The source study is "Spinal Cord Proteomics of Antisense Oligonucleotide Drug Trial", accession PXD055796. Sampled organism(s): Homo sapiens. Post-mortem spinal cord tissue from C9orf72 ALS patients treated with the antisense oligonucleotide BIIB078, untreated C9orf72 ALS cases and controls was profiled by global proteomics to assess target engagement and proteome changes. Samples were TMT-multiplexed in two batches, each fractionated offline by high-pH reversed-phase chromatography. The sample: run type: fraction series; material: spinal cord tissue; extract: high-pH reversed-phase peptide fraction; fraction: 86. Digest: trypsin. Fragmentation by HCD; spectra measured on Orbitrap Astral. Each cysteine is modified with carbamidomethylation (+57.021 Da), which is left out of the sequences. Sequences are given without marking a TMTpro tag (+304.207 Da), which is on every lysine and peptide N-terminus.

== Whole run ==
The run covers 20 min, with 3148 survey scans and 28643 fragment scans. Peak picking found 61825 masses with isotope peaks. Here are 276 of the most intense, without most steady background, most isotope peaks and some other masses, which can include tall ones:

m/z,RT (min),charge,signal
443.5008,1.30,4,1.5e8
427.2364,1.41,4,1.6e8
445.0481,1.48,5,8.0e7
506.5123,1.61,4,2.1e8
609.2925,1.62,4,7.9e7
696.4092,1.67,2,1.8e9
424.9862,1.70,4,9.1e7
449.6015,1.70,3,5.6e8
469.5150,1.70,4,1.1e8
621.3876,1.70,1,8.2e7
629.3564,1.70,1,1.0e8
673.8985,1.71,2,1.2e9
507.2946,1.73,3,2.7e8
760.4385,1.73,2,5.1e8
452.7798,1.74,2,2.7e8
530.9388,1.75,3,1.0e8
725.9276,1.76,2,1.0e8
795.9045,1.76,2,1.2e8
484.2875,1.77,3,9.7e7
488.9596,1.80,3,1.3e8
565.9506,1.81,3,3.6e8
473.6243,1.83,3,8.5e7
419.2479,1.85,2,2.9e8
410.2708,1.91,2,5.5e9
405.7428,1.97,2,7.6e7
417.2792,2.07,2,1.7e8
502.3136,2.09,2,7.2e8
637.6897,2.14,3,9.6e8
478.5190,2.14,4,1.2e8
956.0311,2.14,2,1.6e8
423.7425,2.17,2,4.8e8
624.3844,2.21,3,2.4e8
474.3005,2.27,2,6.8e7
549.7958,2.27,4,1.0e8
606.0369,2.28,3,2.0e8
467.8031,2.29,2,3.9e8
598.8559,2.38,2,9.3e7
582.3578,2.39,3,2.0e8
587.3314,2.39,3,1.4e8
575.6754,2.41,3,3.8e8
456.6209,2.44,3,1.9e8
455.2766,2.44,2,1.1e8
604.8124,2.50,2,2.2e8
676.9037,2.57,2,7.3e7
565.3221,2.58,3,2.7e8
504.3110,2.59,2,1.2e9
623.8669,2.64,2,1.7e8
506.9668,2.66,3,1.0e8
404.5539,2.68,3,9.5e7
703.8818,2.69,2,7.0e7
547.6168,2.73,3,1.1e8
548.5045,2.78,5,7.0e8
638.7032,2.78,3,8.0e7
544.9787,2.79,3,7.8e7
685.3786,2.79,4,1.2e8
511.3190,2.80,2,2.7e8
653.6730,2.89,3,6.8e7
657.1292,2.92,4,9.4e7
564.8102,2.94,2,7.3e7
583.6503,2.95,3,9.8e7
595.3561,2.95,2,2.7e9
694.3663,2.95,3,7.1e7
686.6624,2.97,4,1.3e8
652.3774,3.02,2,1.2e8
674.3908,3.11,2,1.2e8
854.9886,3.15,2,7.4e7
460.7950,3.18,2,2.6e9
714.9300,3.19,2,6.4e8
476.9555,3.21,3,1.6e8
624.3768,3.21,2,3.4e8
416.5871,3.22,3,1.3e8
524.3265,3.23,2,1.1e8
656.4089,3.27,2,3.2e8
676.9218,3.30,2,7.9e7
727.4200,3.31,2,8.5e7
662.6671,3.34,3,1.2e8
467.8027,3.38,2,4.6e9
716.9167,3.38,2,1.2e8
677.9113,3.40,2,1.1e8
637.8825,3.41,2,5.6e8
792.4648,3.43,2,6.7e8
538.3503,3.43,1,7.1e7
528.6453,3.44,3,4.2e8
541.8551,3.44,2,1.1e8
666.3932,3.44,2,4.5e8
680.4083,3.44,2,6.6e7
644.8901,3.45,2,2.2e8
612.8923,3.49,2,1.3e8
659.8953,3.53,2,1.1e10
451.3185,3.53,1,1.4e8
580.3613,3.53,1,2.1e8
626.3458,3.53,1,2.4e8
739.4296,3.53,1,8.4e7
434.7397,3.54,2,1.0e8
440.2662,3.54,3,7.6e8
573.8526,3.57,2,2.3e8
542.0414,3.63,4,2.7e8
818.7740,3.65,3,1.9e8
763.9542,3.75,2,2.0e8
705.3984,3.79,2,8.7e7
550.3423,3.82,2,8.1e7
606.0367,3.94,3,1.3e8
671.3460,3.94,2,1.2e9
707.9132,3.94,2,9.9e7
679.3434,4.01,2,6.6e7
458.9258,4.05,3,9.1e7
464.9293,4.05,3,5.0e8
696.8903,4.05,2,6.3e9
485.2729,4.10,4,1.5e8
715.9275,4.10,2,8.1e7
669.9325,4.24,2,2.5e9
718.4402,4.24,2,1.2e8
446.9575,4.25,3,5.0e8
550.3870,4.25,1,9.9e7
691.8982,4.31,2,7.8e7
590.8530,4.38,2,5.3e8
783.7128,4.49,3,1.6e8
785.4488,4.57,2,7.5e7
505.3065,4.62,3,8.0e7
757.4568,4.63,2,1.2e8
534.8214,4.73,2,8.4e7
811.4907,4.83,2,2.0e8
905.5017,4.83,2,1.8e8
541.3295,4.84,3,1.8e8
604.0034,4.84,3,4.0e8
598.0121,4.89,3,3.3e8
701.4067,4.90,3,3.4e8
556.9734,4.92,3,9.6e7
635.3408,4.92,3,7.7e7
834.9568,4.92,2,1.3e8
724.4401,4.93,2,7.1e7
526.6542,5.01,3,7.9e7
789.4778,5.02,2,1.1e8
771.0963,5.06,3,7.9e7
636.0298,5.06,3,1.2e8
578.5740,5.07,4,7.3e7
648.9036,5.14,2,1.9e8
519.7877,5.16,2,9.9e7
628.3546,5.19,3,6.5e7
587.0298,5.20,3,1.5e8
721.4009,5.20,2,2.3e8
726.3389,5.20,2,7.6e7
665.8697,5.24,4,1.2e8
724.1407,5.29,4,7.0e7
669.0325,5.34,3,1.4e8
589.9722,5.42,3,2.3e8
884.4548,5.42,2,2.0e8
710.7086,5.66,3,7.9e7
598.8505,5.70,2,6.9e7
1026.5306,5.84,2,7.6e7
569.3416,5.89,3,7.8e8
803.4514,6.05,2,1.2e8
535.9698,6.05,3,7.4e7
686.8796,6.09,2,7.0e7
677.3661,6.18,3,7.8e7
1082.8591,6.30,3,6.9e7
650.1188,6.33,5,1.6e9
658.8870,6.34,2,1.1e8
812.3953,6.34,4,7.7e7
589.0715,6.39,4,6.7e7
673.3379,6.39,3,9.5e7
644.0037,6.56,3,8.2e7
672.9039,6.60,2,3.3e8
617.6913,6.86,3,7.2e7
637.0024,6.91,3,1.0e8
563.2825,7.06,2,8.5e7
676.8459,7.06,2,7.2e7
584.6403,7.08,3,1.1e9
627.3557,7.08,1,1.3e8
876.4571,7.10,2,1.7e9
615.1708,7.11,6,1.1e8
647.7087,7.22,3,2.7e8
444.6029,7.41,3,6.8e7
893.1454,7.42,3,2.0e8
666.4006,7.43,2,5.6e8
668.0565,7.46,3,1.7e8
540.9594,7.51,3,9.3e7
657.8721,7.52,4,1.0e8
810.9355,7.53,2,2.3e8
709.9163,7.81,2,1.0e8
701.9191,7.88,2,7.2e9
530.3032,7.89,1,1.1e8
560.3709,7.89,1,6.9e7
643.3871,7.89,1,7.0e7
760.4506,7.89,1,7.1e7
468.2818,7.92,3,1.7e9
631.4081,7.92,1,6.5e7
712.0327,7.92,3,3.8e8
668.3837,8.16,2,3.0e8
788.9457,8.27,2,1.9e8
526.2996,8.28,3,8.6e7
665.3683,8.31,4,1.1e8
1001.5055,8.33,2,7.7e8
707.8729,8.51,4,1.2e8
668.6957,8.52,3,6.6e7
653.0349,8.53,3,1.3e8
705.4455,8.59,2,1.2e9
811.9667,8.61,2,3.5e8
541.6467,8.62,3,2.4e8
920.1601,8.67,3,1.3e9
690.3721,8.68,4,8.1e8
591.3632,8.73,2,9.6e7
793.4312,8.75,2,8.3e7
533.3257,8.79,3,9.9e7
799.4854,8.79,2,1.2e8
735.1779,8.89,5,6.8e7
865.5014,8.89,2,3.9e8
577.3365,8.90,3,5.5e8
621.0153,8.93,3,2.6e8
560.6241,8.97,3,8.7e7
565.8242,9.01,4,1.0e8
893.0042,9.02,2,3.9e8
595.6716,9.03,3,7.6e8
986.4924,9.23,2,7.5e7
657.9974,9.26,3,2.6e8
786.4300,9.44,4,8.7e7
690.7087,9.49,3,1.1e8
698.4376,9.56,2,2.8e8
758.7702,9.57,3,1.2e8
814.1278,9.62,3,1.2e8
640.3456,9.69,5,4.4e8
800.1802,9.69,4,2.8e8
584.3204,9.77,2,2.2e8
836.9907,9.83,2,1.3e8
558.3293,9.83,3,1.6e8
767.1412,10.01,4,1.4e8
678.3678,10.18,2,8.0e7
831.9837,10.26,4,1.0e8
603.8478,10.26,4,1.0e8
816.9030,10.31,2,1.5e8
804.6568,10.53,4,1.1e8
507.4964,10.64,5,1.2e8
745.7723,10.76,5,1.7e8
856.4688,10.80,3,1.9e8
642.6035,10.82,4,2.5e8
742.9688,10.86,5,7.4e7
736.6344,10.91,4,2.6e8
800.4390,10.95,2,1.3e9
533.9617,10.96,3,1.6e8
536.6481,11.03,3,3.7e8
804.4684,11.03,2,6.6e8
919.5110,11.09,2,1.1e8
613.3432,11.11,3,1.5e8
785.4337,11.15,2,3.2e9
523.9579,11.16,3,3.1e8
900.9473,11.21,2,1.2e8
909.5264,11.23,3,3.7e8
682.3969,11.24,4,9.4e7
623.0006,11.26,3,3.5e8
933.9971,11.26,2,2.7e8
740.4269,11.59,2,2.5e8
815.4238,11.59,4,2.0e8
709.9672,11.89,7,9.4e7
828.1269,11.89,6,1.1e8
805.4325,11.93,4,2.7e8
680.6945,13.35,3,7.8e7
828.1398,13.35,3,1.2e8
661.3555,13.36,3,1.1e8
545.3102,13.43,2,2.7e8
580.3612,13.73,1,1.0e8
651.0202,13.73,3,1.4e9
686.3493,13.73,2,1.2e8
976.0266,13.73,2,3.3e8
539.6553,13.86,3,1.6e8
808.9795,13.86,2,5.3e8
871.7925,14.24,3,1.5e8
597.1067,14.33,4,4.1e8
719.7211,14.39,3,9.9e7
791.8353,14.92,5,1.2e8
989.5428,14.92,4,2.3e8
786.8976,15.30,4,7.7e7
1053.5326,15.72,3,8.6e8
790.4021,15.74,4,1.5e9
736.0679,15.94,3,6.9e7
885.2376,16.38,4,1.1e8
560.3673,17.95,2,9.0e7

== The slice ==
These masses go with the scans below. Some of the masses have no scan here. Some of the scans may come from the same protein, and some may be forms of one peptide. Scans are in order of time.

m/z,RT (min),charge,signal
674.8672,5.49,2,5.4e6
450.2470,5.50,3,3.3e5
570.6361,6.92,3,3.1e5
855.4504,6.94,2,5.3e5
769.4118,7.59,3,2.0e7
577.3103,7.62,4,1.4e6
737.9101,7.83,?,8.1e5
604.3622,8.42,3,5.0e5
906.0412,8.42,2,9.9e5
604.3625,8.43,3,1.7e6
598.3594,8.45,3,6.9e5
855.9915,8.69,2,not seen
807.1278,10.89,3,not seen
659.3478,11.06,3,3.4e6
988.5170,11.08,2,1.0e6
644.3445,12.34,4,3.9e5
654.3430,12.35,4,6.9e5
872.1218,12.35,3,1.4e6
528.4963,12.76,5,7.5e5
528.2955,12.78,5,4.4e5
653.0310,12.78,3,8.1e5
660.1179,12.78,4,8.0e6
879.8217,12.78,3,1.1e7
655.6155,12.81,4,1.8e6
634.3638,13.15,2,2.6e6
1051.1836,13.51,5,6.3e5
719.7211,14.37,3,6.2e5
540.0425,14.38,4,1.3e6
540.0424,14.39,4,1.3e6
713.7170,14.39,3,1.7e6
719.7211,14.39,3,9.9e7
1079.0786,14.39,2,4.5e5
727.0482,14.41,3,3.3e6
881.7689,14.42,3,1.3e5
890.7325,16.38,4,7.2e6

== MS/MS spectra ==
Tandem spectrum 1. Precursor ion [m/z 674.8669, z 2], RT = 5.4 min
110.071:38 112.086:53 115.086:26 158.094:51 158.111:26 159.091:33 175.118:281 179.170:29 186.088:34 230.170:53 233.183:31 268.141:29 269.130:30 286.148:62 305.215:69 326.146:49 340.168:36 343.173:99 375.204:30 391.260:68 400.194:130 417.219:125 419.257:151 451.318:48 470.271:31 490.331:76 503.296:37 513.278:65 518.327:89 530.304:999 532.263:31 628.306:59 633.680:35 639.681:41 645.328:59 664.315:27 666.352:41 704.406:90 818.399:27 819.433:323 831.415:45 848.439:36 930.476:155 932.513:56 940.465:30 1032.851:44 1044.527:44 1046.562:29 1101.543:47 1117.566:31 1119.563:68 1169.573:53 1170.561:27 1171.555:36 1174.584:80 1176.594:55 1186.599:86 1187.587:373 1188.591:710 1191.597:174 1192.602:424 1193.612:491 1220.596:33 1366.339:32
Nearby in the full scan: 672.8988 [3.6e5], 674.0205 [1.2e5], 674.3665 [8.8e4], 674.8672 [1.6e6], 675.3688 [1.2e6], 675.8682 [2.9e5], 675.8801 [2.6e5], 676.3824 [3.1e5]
What each peak is: {"imm(R-NH3)": 112.086, "y1-NH3": 158.094, "imm(W)": 159.091, "y1": 175.118, "internal GQ": 186.088, "y2-NH3": 286.148, "cleaved tag": 305.215, "y3-NH3": 343.173, "a1": 391.260, "y4-NH3": 400.194, "y4": 417.219, "b1": 419.257, "a2": 490.331, "y5-NH3": 513.278, "b2": 518.327, "y5": 530.304, "y6-NH3": 628.306, "y6": 645.328, "prec-NH3^2": 666.352, "b3": 704.406, "b4": 819.433, "y7": 831.415, "y8": 930.476, "b5": 932.513, "b7": 1046.562}
First choice: NVWDIGGQR (confidence 0.99)

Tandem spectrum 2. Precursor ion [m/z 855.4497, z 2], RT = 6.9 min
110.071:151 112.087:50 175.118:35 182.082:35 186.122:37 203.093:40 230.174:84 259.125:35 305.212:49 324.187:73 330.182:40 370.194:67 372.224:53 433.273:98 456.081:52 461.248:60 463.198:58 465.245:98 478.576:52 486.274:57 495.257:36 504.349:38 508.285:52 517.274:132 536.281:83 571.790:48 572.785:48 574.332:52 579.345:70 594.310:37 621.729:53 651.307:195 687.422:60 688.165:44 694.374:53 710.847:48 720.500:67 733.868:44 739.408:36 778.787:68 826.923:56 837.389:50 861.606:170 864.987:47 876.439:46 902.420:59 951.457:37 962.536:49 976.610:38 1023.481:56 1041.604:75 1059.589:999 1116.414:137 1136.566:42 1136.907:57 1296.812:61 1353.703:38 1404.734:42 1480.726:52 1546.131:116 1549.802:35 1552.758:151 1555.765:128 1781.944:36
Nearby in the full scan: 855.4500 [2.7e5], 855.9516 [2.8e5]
What each peak is: {"imm(R-NH3)": 112.087, "y1": 175.118, "cleaved tag": 305.212, "y3-NH3": 330.182, "y5": 461.248, "b1": 465.245, "a2": 508.285, "b2": 536.281, "y6": 574.332, "b3": 651.307, "y7": 687.422, "y9": 962.536, "b6": 1023.481, "y10": 1059.589, "b7": 1136.566}
First choice: CADPQFIIGGATR (confidence 0.99)

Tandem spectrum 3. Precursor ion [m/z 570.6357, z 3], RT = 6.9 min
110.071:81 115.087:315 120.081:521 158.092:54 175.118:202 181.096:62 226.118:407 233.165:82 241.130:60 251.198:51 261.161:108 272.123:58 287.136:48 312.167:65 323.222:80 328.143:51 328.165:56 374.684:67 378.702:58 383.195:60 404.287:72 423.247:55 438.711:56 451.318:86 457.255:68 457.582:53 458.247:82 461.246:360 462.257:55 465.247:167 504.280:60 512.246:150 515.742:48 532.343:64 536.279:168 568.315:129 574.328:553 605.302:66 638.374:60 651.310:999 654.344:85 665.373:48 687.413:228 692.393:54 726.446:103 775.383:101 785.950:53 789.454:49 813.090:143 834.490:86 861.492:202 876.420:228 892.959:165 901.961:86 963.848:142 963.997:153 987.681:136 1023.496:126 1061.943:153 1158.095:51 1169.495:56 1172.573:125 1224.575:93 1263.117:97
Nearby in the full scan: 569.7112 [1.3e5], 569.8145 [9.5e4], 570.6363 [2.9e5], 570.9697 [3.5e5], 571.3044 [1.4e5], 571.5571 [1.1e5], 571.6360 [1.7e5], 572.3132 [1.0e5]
Same neutral mass as scan 2, in a different charge state and at about the same time. Recurring here: that scan's b1, b2, b3, b6, y1, y5, y6 and y7.
What each peak is: {"imm(F)": 120.081, "y1-NH3": 158.092, "y1": 175.118, "internal PQ": 226.118, "internal FI-CO": 233.165, "internal FI": 261.161, "internal GGAT": 287.136, "y5": 461.246, "b1": 465.247, "b2": 536.279, "y6": 574.328, "b3": 651.310, "y7": 687.413, "y8": 834.490, "b5": 876.420, "b6": 1023.496}
First choice: CADPQFIIGGATR (confidence 0.99)

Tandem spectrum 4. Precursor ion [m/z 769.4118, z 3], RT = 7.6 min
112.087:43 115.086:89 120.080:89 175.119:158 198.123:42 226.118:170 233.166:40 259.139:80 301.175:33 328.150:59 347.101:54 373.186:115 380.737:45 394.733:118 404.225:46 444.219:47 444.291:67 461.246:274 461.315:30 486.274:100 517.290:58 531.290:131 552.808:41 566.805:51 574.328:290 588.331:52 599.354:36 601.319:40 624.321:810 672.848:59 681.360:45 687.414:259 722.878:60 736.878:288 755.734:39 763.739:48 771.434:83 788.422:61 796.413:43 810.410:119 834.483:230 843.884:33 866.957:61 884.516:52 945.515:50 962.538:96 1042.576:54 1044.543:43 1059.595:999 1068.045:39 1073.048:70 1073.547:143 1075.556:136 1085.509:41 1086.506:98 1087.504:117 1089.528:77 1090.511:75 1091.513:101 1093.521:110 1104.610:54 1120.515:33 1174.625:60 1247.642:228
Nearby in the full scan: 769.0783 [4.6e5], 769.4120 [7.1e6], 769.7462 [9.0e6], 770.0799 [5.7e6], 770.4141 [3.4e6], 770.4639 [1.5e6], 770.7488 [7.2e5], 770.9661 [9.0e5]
Against scan 3, the neutral mass is about 596.33 Da heavier. Shared peaks include scan 3's y1, y5, y6, y7 and y8. Moved by the same mass: that scan's b3 to 1247.642 (b8 here).
What each peak is: {"imm(R-NH3)": 112.087, "imm(F)": 120.080, "y1": 175.119, "internal PQ-CO": 198.123, "internal PQ": 226.118, "y2-NH3": 259.139, "internal PTE": 328.150, "internal CAD": 347.101, "internal PQF": 373.186, "b4^2": 394.733, "y4": 404.225, "y5-NH3": 444.219, "y5": 461.246, "b1": 461.315, "internal PQFI": 486.274, "b6^2": 531.290, "b7^2": 566.805, "y6": 574.328, "internal PQFII": 599.354, "b8^2": 624.321, "b9^2": 672.848, "y7": 687.414, "b10^2": 736.878, "prec-NH3^3": 763.739, "b4-NH3": 771.434, "b11^2": 810.410, "y8": 834.483, "b12^2": 866.957, "b5-NH3": 884.516, "y9-NH3": 945.515, "y9": 962.538, "y10-NH3": 1042.576, "b6-NH3": 1044.543, "y10": 1059.595, "y11": 1174.625, "b8": 1247.642}
First choice: RPTEICADPQFIIGGATR (confidence 0.99)

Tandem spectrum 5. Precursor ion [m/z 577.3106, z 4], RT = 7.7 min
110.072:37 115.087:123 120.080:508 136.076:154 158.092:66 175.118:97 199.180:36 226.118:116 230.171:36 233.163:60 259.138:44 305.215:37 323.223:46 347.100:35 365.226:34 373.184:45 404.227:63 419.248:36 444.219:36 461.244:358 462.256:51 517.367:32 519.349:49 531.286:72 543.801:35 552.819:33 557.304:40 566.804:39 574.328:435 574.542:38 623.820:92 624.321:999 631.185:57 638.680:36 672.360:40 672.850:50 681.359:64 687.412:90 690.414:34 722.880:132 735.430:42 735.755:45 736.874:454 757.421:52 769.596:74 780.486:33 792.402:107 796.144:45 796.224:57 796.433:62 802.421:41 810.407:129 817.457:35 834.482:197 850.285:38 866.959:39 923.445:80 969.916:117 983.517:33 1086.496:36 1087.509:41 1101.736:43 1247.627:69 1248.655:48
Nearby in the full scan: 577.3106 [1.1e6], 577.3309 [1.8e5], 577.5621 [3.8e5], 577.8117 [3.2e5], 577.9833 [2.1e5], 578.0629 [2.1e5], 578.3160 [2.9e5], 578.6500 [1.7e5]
The same neutral mass as scan 4, at another charge and at about the same time. The peaks in common include scan 4's b11^2, b12^2, y1, y4, y5, y6, y7 and y8.
What each peak is: {"imm(F)": 120.080, "y1-NH3": 158.092, "y1": 175.118, "internal PQ": 226.118, "y2-NH3": 259.138, "cleaved tag": 305.215, "internal CAD": 347.100, "internal PQF": 373.184, "y4": 404.227, "y5-NH3": 444.219, "y5": 461.244, "b6^2": 531.286, "y6-NH3": 557.304, "b7^2": 566.804, "y6": 574.328, "b8^2": 624.321, "b9^2": 672.850, "y7": 687.412, "b10^2": 736.874, "b11^2": 810.407, "y8-NH3": 817.457, "y8": 834.482, "b12^2": 866.959, "y17^2": 923.445, "b8": 1247.627}
First choice: RPTEICADPQFIIGGATR (confidence 0.99)

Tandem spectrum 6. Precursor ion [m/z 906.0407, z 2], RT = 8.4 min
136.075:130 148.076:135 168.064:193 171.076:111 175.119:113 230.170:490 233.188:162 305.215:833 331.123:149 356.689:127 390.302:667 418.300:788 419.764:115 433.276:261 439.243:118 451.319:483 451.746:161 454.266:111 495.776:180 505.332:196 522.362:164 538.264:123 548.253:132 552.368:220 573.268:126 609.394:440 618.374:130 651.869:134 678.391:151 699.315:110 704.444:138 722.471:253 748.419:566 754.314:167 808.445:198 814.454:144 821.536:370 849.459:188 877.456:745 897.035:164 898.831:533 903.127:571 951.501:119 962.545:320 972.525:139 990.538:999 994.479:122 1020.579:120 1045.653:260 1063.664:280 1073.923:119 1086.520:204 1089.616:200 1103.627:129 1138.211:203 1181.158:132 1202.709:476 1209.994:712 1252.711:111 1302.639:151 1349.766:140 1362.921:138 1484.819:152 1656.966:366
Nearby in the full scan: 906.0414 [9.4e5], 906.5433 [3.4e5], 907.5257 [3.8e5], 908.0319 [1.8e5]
What each peak is: {"cleaved tag": 305.215, "internal SQD": 331.123, "a1": 390.302, "b1": 418.300, "y1": 451.319, "b2": 505.332, "y2": 552.368, "y3": 609.394, "y4": 722.471, "b4": 748.419, "y5": 821.536, "a5": 849.459, "b5": 877.456, "prec-H2O^2": 897.035, "a6": 962.545, "b6-H2O": 972.525, "b6": 990.538, "y7-H2O": 1045.653, "y7": 1063.664, "b7": 1089.616, "b8": 1202.709}
First choice: LSQDEIVLGTK (confidence 0.99)

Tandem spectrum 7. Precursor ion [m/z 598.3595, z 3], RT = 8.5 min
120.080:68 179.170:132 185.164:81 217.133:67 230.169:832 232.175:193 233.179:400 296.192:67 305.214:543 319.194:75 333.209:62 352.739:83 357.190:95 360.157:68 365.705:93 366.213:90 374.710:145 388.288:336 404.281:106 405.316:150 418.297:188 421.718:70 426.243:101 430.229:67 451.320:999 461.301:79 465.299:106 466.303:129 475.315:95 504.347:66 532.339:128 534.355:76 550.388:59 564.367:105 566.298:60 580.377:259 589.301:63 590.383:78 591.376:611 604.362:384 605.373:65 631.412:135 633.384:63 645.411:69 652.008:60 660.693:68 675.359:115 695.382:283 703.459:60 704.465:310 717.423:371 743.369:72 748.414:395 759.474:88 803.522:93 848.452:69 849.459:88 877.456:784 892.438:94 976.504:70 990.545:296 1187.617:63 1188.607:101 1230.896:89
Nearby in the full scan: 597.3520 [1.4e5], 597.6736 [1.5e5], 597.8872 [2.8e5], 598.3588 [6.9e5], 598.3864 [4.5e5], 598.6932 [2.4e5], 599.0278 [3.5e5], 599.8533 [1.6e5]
Compared with scan 6, this peptide measures about 18.01 Da lighter. Shared peaks include scan 6's b1, b4, b5, b6 and y1. Shifted by that mass: scan 6's y2 to 534.355, y3 to 591.376, y4 to 704.465, y5 to 803.522.
What each peak is: {"y3^2": 296.192, "cleaved tag": 305.214, "y4^2": 352.739, "b1": 418.297, "y1": 451.320, "y2": 534.355, "y3": 591.376, "b3": 633.384, "y4": 704.465, "b4": 748.414, "y5": 803.522, "a5": 849.459, "b5": 877.456, "b6": 990.545}
First choice: LSQDEIVLGT(-h2o)K (confidence 0.90)

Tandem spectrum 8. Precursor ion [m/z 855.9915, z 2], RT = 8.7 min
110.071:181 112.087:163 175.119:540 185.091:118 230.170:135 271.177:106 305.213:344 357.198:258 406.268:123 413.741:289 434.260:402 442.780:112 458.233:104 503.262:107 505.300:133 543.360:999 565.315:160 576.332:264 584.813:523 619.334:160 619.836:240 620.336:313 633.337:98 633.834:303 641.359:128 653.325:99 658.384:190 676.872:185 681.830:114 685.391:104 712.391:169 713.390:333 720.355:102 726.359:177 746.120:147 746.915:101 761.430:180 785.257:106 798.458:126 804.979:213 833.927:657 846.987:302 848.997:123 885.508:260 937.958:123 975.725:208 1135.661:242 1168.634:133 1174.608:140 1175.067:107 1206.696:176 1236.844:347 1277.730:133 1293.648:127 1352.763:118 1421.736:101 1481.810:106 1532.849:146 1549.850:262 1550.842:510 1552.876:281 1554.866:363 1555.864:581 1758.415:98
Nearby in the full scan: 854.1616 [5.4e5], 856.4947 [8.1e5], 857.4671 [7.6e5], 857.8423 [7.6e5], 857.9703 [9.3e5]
What each peak is: {"imm(H)": 110.071, "imm(R-NH3)": 112.087, "y1": 175.119, "y2-NH3": 271.177, "cleaved tag": 305.213, "a1": 406.268, "b1": 434.260, "b2": 505.300, "y5": 543.360, "b3": 576.332, "b8^2": 584.813, "b9^2": 620.336, "y6-NH3": 641.359, "y6": 658.384, "b10^2": 676.872, "a4": 685.391, "b11^2": 712.391, "b4": 713.390, "prec-H2O^2": 846.987, "y8": 885.508, "y10": 1135.661, "b8": 1168.634, "y11": 1206.696, "y12": 1277.730, "b10": 1352.763}
First choice: EAAHLLNDALAIR (confidence 0.99)

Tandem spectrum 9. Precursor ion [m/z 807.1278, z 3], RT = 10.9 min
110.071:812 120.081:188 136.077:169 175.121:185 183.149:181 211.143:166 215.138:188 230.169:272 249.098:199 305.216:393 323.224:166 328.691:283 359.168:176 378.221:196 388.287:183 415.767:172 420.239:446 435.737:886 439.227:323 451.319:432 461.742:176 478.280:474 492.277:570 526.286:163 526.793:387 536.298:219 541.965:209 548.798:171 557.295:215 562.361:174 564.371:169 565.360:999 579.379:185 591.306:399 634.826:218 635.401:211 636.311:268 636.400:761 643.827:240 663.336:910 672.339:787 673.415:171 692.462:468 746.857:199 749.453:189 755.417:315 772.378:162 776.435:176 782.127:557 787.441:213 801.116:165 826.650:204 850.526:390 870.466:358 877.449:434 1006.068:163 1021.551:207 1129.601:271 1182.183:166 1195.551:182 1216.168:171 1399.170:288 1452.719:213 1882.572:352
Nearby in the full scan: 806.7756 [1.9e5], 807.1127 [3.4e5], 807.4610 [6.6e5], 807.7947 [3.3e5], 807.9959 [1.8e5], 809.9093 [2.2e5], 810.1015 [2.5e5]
What each peak is: {"imm(H)": 110.071, "internal IT": 215.138, "b3^2": 328.691, "b4^2": 378.221, "b1": 420.239, "b5^2": 435.737, "y1": 451.319, "b6^2": 492.277, "b7-H2O^2": 526.793, "b2": 557.295, "y3": 565.360, "b8-H2O^2": 591.306, "b9-H2O^2": 634.826, "y4": 636.400, "b9^2": 643.827, "b10-H2O^2": 663.336, "b10^2": 672.339, "prec-H2O^3": 801.116, "y6": 850.526, "b5": 870.466}
First choice: N(deam)HVVDISESGLITIAGGK (confidence 0.99)

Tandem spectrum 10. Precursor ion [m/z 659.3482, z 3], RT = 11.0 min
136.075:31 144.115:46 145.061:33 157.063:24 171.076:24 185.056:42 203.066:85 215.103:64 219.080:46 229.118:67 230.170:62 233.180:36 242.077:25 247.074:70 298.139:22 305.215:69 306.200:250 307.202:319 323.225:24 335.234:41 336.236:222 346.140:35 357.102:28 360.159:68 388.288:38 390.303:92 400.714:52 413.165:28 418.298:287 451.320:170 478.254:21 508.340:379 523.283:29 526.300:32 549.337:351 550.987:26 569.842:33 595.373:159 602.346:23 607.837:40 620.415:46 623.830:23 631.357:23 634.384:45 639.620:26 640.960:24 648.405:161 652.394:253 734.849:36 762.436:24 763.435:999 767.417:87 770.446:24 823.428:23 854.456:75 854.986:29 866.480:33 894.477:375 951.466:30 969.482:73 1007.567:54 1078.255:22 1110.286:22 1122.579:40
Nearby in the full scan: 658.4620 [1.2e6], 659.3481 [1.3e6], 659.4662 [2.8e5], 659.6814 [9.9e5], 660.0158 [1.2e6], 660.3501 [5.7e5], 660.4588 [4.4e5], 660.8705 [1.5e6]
What each peak is: {"internal GS": 145.061, "internal DS-H2O": 185.056, "internal DS": 203.066, "internal VD": 215.103, "internal DM-CO": 219.080, "internal LD": 229.118, "internal DM": 247.074, "cleaved tag": 305.215, "internal MVD": 346.140, "internal DML": 360.159, "a1": 390.303, "b1": 418.298, "y1": 451.320, "y2": 508.340, "b2": 549.337, "y3": 595.373, "a3": 620.415, "y4-H2O": 634.384, "b3": 648.405, "y4": 652.394, "b4": 763.435, "y5": 767.417, "y6": 854.456, "a5": 866.480, "b5": 894.477, "y7-H2O": 951.466, "y7": 969.482, "b6": 1007.567, "b7": 1122.579}
First choice: IMVDMLDSDGSGK (confidence 0.99)

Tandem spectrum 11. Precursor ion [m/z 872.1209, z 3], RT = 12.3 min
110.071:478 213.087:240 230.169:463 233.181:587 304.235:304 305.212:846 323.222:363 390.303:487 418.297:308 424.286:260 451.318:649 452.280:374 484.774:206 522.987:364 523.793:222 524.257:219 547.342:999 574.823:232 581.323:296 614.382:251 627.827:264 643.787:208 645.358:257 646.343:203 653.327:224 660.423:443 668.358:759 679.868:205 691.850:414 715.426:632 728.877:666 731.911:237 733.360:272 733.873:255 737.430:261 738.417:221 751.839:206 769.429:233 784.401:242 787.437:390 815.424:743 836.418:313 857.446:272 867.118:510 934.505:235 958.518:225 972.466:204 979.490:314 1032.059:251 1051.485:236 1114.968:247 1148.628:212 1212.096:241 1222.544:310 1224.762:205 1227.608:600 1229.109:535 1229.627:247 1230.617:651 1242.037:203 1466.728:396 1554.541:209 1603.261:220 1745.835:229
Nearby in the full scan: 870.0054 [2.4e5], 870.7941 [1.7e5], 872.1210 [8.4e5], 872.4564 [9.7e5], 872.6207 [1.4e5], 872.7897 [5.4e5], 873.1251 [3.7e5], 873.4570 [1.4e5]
What each peak is: {"cleaved tag": 305.212, "a1": 390.303, "b1": 418.297, "y1": 451.318, "b2": 547.342, "y2": 614.382, "b3": 660.423, "y3": 715.426, "y10^2": 733.873, "y11^2": 784.401, "b5": 934.505, "b7": 1148.628, "y10": 1466.728}
First choice: LEICNLTPDTLTSDTYK and a sodium ion in place of a proton (+21.982 Da), position not fixed by the fragments (confidence 0.90)

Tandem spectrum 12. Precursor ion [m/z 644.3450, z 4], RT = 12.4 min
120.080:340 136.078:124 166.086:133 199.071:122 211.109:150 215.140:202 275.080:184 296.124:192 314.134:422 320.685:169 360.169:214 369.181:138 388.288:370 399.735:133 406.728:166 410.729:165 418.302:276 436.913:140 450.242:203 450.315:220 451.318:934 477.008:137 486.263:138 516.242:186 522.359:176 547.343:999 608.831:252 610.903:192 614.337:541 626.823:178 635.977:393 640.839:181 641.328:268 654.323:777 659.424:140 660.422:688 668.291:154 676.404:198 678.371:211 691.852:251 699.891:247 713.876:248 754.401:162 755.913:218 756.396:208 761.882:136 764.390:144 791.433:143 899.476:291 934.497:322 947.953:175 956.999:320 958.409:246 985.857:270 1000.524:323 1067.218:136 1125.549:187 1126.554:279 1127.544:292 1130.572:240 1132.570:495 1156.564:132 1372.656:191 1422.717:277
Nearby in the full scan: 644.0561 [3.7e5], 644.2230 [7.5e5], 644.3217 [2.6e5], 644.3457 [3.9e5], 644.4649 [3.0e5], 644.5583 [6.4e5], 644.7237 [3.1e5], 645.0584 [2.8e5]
What each peak is: {"imm(Y)": 136.078, "internal TPD-H2O": 296.124, "internal TPD": 314.134, "y4^2": 406.728, "b1": 418.302, "y5^2": 450.242, "y1": 451.318, "b2": 547.343, "b3": 660.422, "y10^2": 713.876, "y11^2": 764.390, "y5": 899.476, "b5": 934.497, "y6": 1000.524}
First choice: LEICNLTPDTLTSDT(-h2o)YK (confidence 0.40) / LEICNLTPDTLTSD(-h2o)TYK (confidence 0.25) / LEICNLTPDTLTS(-h2o)DTYK (confidence 0.20)
The doubt is over which residue is modified.

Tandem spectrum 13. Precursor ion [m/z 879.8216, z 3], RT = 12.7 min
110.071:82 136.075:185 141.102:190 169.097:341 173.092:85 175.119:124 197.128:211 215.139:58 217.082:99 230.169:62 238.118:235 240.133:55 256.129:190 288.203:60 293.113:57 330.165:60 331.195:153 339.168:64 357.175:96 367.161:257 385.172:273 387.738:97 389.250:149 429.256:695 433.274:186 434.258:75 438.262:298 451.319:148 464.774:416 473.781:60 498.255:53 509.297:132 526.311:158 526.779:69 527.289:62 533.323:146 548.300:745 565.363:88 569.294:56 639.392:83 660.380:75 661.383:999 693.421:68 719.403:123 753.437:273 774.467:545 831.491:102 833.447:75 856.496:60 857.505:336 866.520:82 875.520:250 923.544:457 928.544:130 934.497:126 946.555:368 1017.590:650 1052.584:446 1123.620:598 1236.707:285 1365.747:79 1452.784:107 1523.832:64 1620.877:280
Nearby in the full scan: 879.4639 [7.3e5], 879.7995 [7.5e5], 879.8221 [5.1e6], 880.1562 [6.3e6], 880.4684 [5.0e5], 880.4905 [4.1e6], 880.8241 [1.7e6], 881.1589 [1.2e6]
What each peak is: {"imm(H)": 110.071, "internal AP-CO": 141.102, "internal AP": 169.097, "internal TA": 173.092, "y1": 175.119, "internal LT-H2O": 197.128, "internal LT": 215.139, "internal SE": 217.082, "internal PAS-H2O": 238.118, "internal AAP": 240.133, "internal PAS": 256.129, "y2": 288.203, "internal SEI": 330.165, "internal PASE": 385.172, "y3": 389.250, "b1": 433.274, "internal PASEI": 498.255, "y4": 526.311, "b2": 548.300, "internal PASEIA": 569.294, "y5": 639.392, "b3": 661.383, "y6": 753.437, "b4": 774.467, "b5-H2O": 857.505, "y7": 866.520, "b5": 875.520, "y8": 923.544, "b6-H2O": 928.544, "b6": 946.555, "b7": 1017.590, "y9": 1052.584, "y10": 1123.620, "y11": 1236.707, "y12": 1365.747, "y13": 1452.784, "y14": 1523.832, "y15": 1620.877}
First choice: QDLLTAAPASEIAEGLNLHTIR (confidence 0.99)

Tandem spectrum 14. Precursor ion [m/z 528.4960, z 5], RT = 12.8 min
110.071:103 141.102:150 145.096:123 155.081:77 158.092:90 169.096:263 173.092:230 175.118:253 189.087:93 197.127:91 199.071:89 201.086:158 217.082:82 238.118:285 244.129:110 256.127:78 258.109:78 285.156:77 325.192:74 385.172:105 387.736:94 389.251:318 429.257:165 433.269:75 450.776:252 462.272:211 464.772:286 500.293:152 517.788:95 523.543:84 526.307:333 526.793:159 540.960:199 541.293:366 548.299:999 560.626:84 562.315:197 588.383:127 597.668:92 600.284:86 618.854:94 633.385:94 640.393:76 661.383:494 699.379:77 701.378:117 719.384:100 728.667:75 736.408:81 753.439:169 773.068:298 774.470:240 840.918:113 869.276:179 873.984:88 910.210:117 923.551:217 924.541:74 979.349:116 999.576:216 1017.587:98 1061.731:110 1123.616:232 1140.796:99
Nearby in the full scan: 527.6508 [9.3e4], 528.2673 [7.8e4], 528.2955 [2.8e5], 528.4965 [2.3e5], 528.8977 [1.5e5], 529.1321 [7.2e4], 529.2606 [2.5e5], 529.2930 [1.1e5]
What each peak is: {"imm(H)": 110.071, "internal AP-CO": 141.102, "internal TA-CO": 145.096, "internal TA-H2O": 155.081, "y1-NH3": 158.092, "internal AP": 169.096, "internal TA": 173.092, "y1": 175.118, "internal SE-CO": 189.087, "internal SE-H2O": 199.071, "internal AE": 201.086, "internal SE": 217.082, "internal PAS-H2O": 238.118, "internal TAA": 244.129, "internal PAS": 256.127, "internal AEG": 258.109, "internal GLN": 285.156, "internal PASE": 385.172, "y3": 389.251, "b1": 433.269, "y8^2": 462.272, "y9-H2O^2": 517.788, "y4": 526.307, "y9^2": 526.793, "y15^3": 540.960, "y15^3+i": 541.293, "b2": 548.299, "y10^2": 562.315, "y11^2": 618.854, "a3": 633.385, "b3": 661.383, "y6-NH3": 736.408, "y6": 753.439, "b4": 774.470, "y8": 923.551, "b7-H2O": 999.576, "b7": 1017.587, "y10": 1123.616}
First choice: QDLLTAAPASEIAEGLNLHTIR with an M+1 precursor (confidence 0.99)

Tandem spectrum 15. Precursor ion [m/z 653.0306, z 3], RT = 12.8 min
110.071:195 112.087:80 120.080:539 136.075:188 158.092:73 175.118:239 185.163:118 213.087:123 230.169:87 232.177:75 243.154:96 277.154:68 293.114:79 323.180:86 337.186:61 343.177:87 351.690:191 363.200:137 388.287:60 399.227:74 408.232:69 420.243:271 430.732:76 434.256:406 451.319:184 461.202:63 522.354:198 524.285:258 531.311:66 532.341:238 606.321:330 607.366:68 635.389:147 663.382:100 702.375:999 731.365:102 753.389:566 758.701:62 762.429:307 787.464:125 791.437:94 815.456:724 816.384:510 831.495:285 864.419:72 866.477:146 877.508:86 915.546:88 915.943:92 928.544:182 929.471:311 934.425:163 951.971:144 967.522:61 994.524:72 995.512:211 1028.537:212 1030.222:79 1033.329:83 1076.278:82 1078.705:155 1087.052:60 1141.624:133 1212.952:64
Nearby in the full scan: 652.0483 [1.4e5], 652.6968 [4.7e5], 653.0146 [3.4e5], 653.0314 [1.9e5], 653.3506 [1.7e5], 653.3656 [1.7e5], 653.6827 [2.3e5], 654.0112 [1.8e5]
What each peak is: {"imm(R-NH3)": 112.087, "imm(Y)": 136.075, "y1-NH3": 158.092, "y1": 175.118, "internal LY": 277.154, "internal YE": 293.114, "b1": 434.256, "y4": 524.285, "b2": 531.311, "b4": 702.375, "a5": 787.464, "b5": 815.456, "y6": 816.384, "b6": 928.544, "y7": 929.471, "y8": 1028.537, "y9": 1141.624}
First choice: EPNGLIVLYEVSYR with an M+1 precursor (confidence 0.99)

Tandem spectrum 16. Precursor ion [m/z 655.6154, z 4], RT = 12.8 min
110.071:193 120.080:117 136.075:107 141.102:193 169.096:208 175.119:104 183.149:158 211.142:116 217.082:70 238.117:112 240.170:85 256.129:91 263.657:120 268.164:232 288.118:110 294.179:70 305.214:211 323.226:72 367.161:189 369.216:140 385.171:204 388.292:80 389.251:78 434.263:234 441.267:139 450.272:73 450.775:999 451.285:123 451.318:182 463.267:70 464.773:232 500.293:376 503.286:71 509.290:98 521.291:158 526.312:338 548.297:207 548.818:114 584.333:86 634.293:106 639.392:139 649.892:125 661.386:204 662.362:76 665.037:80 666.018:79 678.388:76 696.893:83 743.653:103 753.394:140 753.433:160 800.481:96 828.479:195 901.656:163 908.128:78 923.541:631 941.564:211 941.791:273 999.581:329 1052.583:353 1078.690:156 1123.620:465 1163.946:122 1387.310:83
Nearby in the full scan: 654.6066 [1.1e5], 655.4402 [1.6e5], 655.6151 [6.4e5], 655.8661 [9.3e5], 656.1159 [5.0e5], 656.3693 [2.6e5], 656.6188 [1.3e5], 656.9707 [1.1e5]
Relative to scan 13, this peptide measures about 18.01 Da lighter. Recurring here: that scan's y1, y3, y4, y5, y6, y8, y9 and y10. Moved by the same mass: scan 13's b7 to 999.581.
What each peak is: {"imm(H)": 110.071, "y1": 175.119, "internal PAS-H2O": 238.117, "internal PAS": 256.129, "y4^2": 263.657, "internal LT(-h2o)A": 268.164, "internal ASE": 288.118, "cleaved tag": 305.214, "internal PASE": 385.171, "y3": 389.251, "y4-NH3": 509.290, "y4": 526.312, "b2": 548.297, "y5": 639.392, "b3": 661.386, "y14-H2O^2": 753.394, "y6": 753.433, "y8": 923.541, "b7": 999.581, "y9": 1052.583, "y10": 1123.620}
First choice: QDLLT(-h2o)AAPASEIAEGLNLHTIR (confidence 0.85) / other (confidence 0.15)

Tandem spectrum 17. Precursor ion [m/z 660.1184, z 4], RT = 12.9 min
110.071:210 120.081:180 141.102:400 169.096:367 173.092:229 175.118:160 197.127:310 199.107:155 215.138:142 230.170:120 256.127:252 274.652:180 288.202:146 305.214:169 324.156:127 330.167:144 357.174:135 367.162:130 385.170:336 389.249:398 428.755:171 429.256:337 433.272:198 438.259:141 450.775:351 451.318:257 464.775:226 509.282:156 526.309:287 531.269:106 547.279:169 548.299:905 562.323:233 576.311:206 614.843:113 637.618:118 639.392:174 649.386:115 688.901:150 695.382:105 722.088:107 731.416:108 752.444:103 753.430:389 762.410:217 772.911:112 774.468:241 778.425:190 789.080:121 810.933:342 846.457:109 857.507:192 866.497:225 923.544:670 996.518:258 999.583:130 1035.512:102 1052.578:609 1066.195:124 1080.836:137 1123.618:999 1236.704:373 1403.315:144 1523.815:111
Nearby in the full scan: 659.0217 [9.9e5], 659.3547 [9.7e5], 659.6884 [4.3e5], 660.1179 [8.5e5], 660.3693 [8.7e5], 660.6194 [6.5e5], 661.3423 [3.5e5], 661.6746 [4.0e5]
The same neutral mass as scan 13, in a different charge state and at about the same time. The peaks in common include that scan's y4, y5, y6, y8, y9, y10, y11 and y14.
What each peak is: {"imm(H)": 110.071, "internal AP-CO": 141.102, "internal AP": 169.096, "internal TA": 173.092, "y1": 175.118, "internal LT-H2O": 197.127, "internal LT": 215.138, "internal PAS": 256.127, "y2": 288.202, "cleaved tag": 305.214, "internal SEI": 330.167, "internal PASE": 385.170, "y3": 389.249, "b1": 433.272, "y4-NH3": 509.282, "y4": 526.309, "b2-NH3": 531.269, "b2": 548.299, "y5": 639.392, "y6": 753.430, "y14^2": 762.410, "b4": 774.468, "y15^2": 810.933, "y16^2": 846.457, "b5-H2O": 857.507, "y8": 923.544, "b7-H2O": 999.583, "y9": 1052.578, "y10": 1123.618, "y11": 1236.704, "y14": 1523.815}
First choice: QDLLTAAPASEIAEGLNLHTIR (confidence 0.99)

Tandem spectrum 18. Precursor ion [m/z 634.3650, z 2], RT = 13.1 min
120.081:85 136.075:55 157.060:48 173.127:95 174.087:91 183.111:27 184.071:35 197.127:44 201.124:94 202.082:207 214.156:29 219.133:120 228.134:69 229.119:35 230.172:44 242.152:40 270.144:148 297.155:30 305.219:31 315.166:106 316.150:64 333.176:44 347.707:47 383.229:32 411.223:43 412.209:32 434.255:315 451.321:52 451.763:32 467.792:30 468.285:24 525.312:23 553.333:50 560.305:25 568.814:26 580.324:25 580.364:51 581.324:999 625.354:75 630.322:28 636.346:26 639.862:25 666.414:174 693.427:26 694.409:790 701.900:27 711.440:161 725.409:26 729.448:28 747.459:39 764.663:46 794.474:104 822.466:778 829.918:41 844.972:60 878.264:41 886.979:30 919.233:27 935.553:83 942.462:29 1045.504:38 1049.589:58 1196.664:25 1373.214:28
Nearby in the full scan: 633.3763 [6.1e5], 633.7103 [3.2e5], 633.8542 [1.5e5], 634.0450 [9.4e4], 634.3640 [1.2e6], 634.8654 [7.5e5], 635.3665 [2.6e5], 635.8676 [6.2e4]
What each peak is: {"imm(F)": 120.081, "internal NS-CO": 174.087, "internal NS-H2O": 184.071, "y2-H2O": 201.124, "internal NS": 202.082, "y2": 219.133, "internal IN": 228.134, "y3-H2O": 315.166, "y3-NH3": 316.150, "y3": 333.176, "b1": 434.255, "a2": 553.333, "b2": 581.324, "prec-H2O^2": 625.354, "a3": 666.414, "b3": 694.409, "a4": 794.474, "b4": 822.466, "b5": 935.553, "b6": 1049.589}
First choice: EFLQINSL (confidence 0.99)

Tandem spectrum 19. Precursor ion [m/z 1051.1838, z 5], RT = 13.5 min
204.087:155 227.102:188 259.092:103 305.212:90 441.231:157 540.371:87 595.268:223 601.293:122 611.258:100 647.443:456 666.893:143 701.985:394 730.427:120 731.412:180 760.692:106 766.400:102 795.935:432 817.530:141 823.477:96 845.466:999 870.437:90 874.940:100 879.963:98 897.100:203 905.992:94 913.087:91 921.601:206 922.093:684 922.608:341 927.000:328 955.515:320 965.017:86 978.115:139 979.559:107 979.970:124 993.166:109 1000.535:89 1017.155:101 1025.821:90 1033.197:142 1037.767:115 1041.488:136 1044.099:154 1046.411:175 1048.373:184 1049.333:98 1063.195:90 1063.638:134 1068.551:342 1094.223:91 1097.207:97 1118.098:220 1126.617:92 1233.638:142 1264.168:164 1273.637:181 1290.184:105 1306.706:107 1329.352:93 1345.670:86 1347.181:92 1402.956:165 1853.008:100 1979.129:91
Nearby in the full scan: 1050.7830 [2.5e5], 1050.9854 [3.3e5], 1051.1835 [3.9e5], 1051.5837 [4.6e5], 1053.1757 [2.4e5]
What each peak is: {"internal PE": 227.102, "internal EE": 259.092, "cleaved tag": 305.212, "internal PLTE": 441.231, "y4^2": 540.371, "y3": 647.443, "b6^2": 666.893, "y7^2": 701.985, "b7^2": 731.412, "b8^2": 795.935, "b9^2": 845.466, "y11-H2O^2": 913.087, "y11^2": 922.093, "b10^2": 927.000, "b11^2": 955.515, "b3": 1063.638, "b13^2": 1068.551, "b14^2": 1118.098, "y29^3": 1306.706, "y7": 1402.956, "b10": 1853.008}
First choice: KYYPTAEEVYGPEVETIVQEEDTQPLTEPIIKPVK with an M+2 precursor (confidence 0.90)

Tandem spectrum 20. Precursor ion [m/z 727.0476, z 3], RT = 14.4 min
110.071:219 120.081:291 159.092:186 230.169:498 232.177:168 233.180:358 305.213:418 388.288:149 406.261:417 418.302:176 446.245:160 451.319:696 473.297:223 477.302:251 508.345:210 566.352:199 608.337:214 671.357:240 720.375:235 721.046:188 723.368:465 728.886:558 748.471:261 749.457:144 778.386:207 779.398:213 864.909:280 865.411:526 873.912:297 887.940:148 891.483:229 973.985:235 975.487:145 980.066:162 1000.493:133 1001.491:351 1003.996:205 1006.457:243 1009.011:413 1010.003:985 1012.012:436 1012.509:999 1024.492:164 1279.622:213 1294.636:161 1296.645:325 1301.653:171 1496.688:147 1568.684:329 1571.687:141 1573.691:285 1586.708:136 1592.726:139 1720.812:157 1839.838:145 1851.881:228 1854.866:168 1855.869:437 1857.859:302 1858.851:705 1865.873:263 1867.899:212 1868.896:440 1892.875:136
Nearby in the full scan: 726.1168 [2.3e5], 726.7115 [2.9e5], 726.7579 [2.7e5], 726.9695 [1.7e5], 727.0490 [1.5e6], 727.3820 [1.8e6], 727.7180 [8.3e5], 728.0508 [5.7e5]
What each peak is: {"imm(W)": 159.092, "cleaved tag": 305.213, "b1": 406.261, "y1": 451.319, "b2": 477.302, "y2": 566.352, "b3": 608.337, "y9-NH3^2": 720.375, "prec-H2O^3": 721.046, "b4": 723.368, "y9^2": 728.886}
First choice: TAMDQALQWLEDK, carrying a sodium ion in place of a proton (+21.982 Da) at an undetermined site (confidence 0.90)

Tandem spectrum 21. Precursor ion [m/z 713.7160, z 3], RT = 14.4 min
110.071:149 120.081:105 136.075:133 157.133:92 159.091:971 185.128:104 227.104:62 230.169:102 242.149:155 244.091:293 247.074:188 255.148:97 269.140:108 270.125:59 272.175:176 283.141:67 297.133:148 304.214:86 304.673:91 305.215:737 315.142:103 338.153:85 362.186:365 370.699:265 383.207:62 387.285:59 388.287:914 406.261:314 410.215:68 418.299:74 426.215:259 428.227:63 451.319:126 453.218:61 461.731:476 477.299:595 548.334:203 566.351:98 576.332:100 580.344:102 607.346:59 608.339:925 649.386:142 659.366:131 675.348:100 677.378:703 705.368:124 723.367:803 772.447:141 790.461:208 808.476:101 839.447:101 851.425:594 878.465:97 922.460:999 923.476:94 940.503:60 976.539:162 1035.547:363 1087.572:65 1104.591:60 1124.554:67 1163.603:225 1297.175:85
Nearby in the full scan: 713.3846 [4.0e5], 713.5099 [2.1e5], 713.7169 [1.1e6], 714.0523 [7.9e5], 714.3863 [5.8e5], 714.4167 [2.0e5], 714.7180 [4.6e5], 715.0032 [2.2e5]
What each peak is: nothing assigned
First choice: unassigned

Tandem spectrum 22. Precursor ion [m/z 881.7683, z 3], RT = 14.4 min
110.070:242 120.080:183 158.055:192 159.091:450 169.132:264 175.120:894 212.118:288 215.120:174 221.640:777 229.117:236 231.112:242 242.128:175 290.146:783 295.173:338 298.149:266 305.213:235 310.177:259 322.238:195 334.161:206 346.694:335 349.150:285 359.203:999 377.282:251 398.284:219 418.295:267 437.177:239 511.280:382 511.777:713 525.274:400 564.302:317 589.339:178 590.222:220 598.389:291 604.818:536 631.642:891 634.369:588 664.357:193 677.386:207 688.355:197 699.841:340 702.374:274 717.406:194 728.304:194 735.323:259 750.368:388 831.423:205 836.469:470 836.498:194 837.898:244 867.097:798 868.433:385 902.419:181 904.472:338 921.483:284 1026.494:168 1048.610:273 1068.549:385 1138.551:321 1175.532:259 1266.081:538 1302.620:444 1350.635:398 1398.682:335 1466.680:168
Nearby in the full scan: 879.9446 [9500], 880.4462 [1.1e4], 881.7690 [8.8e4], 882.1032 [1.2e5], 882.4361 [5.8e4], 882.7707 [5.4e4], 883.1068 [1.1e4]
What each peak is: {"imm(H)": 110.070, "imm(F)": 120.080, "imm(W)": 159.091, "y1": 175.120, "b1^2": 221.640, "y2": 290.146, "b2^2": 295.173, "cleaved tag": 305.213, "internal QYG": 349.150, "b3^2": 359.203, "b2": 589.339, "b8^2": 699.841, "y6": 702.374, "b3": 717.406, "y7": 831.423, "y11": 1302.620, "b8": 1398.682}
First choice: HFQFWQYGEWVEVVVDDR (confidence 0.99)

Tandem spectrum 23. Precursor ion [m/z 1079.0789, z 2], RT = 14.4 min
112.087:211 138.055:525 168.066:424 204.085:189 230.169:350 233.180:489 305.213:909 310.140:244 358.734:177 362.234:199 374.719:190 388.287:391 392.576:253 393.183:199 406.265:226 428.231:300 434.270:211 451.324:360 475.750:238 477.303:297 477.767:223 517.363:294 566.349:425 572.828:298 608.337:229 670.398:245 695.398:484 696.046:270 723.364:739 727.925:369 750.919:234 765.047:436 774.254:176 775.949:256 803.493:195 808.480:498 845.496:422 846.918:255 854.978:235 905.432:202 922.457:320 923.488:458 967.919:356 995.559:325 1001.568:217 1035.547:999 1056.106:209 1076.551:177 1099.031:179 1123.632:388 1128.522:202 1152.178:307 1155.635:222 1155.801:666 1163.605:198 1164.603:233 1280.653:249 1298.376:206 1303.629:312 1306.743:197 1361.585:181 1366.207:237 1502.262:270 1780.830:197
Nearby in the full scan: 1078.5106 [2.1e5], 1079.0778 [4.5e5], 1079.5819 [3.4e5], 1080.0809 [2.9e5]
Compared with scan 20, this peptide measures about 21.98 Da lighter. The peaks in common include scan 20's b1, b2, b3, b4, y1 and y2.
What each peak is: {"b1": 406.265, "internal LQW": 428.231, "y1": 451.324, "b2": 477.303, "y2": 566.349, "b3": 608.337, "y3": 695.398, "b4": 723.364, "y4": 808.480, "b6-NH3": 905.432, "b6": 922.457, "b7": 1035.547, "b8": 1163.605, "b8+i": 1164.603, "y8": 1306.743}
First choice: TAMDQALQWLEDK (confidence 0.99)

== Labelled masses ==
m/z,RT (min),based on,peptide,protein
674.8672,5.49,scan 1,NVWDIGGQR,ARL3
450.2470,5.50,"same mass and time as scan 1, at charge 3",NVWDIGGQR,ARL3
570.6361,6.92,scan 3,CADPQFIIGGATR,CAPN2
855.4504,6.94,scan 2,CADPQFIIGGATR,CAPN2
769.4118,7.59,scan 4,RPTEICADPQFIIGGATR,CAPN2
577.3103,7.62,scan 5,RPTEICADPQFIIGGATR,CAPN2
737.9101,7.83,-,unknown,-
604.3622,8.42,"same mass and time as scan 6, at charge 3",LSQDEIVLGTK,KLC2
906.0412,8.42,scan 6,LSQDEIVLGTK,KLC2
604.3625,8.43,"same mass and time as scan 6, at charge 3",LSQDEIVLGTK,KLC2
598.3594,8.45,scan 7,LSQDEIVLGT(-h2o)K,KLC2
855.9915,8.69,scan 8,EAAHLLNDALAIR,KLC2
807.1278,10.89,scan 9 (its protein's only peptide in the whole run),N(deam)HVVDISESGLITIAGGK,GPD2 (rests on one peptide)
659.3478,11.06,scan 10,IMVDMLDSDGSGK,CAPN2
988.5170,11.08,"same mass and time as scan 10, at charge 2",IMVDMLDSDGSGK,CAPN2
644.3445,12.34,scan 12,LEICNLTPDTLTSDT(-h2o)YK (site uncertain),CAPN2
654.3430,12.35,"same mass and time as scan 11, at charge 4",LEICNLTPDTLTSDTYK + a sodium ion in place of a proton (+21.982 Da) (site open),CAPN2
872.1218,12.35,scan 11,LEICNLTPDTLTSDTYK with a sodium ion in place of a proton (+21.982 Da); the site is not settled,CAPN2
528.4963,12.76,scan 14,QDLLTAAPASEIAEGLNLHTIR with an M+1 precursor,ARL3
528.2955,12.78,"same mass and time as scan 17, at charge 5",QDLLTAAPASEIAEGLNLHTIR,ARL3
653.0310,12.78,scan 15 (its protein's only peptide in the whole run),EPNGLIVLYEVSYR with an M+1 precursor,INSR (rests on one peptide)
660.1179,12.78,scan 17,QDLLTAAPASEIAEGLNLHTIR,ARL3
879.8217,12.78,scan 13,QDLLTAAPASEIAEGLNLHTIR,ARL3
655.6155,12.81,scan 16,QDLLT(-h2o)AAPASEIAEGLNLHTIR,ARL3
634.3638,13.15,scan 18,EFLQINSL,GSTT2B (or a close relative)
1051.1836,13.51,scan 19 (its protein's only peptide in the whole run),KYYPTAEEVYGPEVETIVQEEDTQPLTEPIIKPVK with an M+2 precursor,EFTUD2 (rests on one peptide)
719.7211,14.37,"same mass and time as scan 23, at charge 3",TAMDQALQWLEDK,GSTT2B (or a close relative)
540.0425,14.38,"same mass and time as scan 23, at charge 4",TAMDQALQWLEDK,GSTT2B (or a close relative)
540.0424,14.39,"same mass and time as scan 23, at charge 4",TAMDQALQWLEDK,GSTT2B (or a close relative)
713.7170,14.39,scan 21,unknown,-
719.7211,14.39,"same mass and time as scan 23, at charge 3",TAMDQALQWLEDK,GSTT2B (or a close relative)
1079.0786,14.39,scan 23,TAMDQALQWLEDK,GSTT2B (or a close relative)
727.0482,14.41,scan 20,"TAMDQALQWLEDK, carrying a sodium ion in place of a proton (+21.982 Da) at an undetermined site",GSTT2B (or a close relative)
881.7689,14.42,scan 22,HFQFWQYGEWVEVVVDDR,CAPN2
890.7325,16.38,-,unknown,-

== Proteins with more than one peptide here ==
- Scans 1, 13, 14, 16 and 17: 2 peptides of ADP-ribosylation factor-like protein 3 (ARL3, P36405). These scans cover residues 64-72 and 128-149 of its 182 residues.
- Scans 2, 3, 4, 5, 10, 11, 12 and 22: 5 peptides of Calpain-2 catalytic subunit (CAPN2, P17655). These scans cover residues 77-94, 140-157, 338-354 and 579-591 of its 700 residues.
- Scans 6, 7 and 8: 2 peptides of Kinesin light chain 2 (KLC2, Q9H0B6). These scans cover residues 12-22 and 258-270 of its 622 residues.
- Scans 18, 20 and 23: 2 peptides of Glutathione S-transferase theta-2B (GSTT2B, P0CG30). These scans cover residues 44-51 and 137-149 of its 244 residues. Each could also come from a close relative.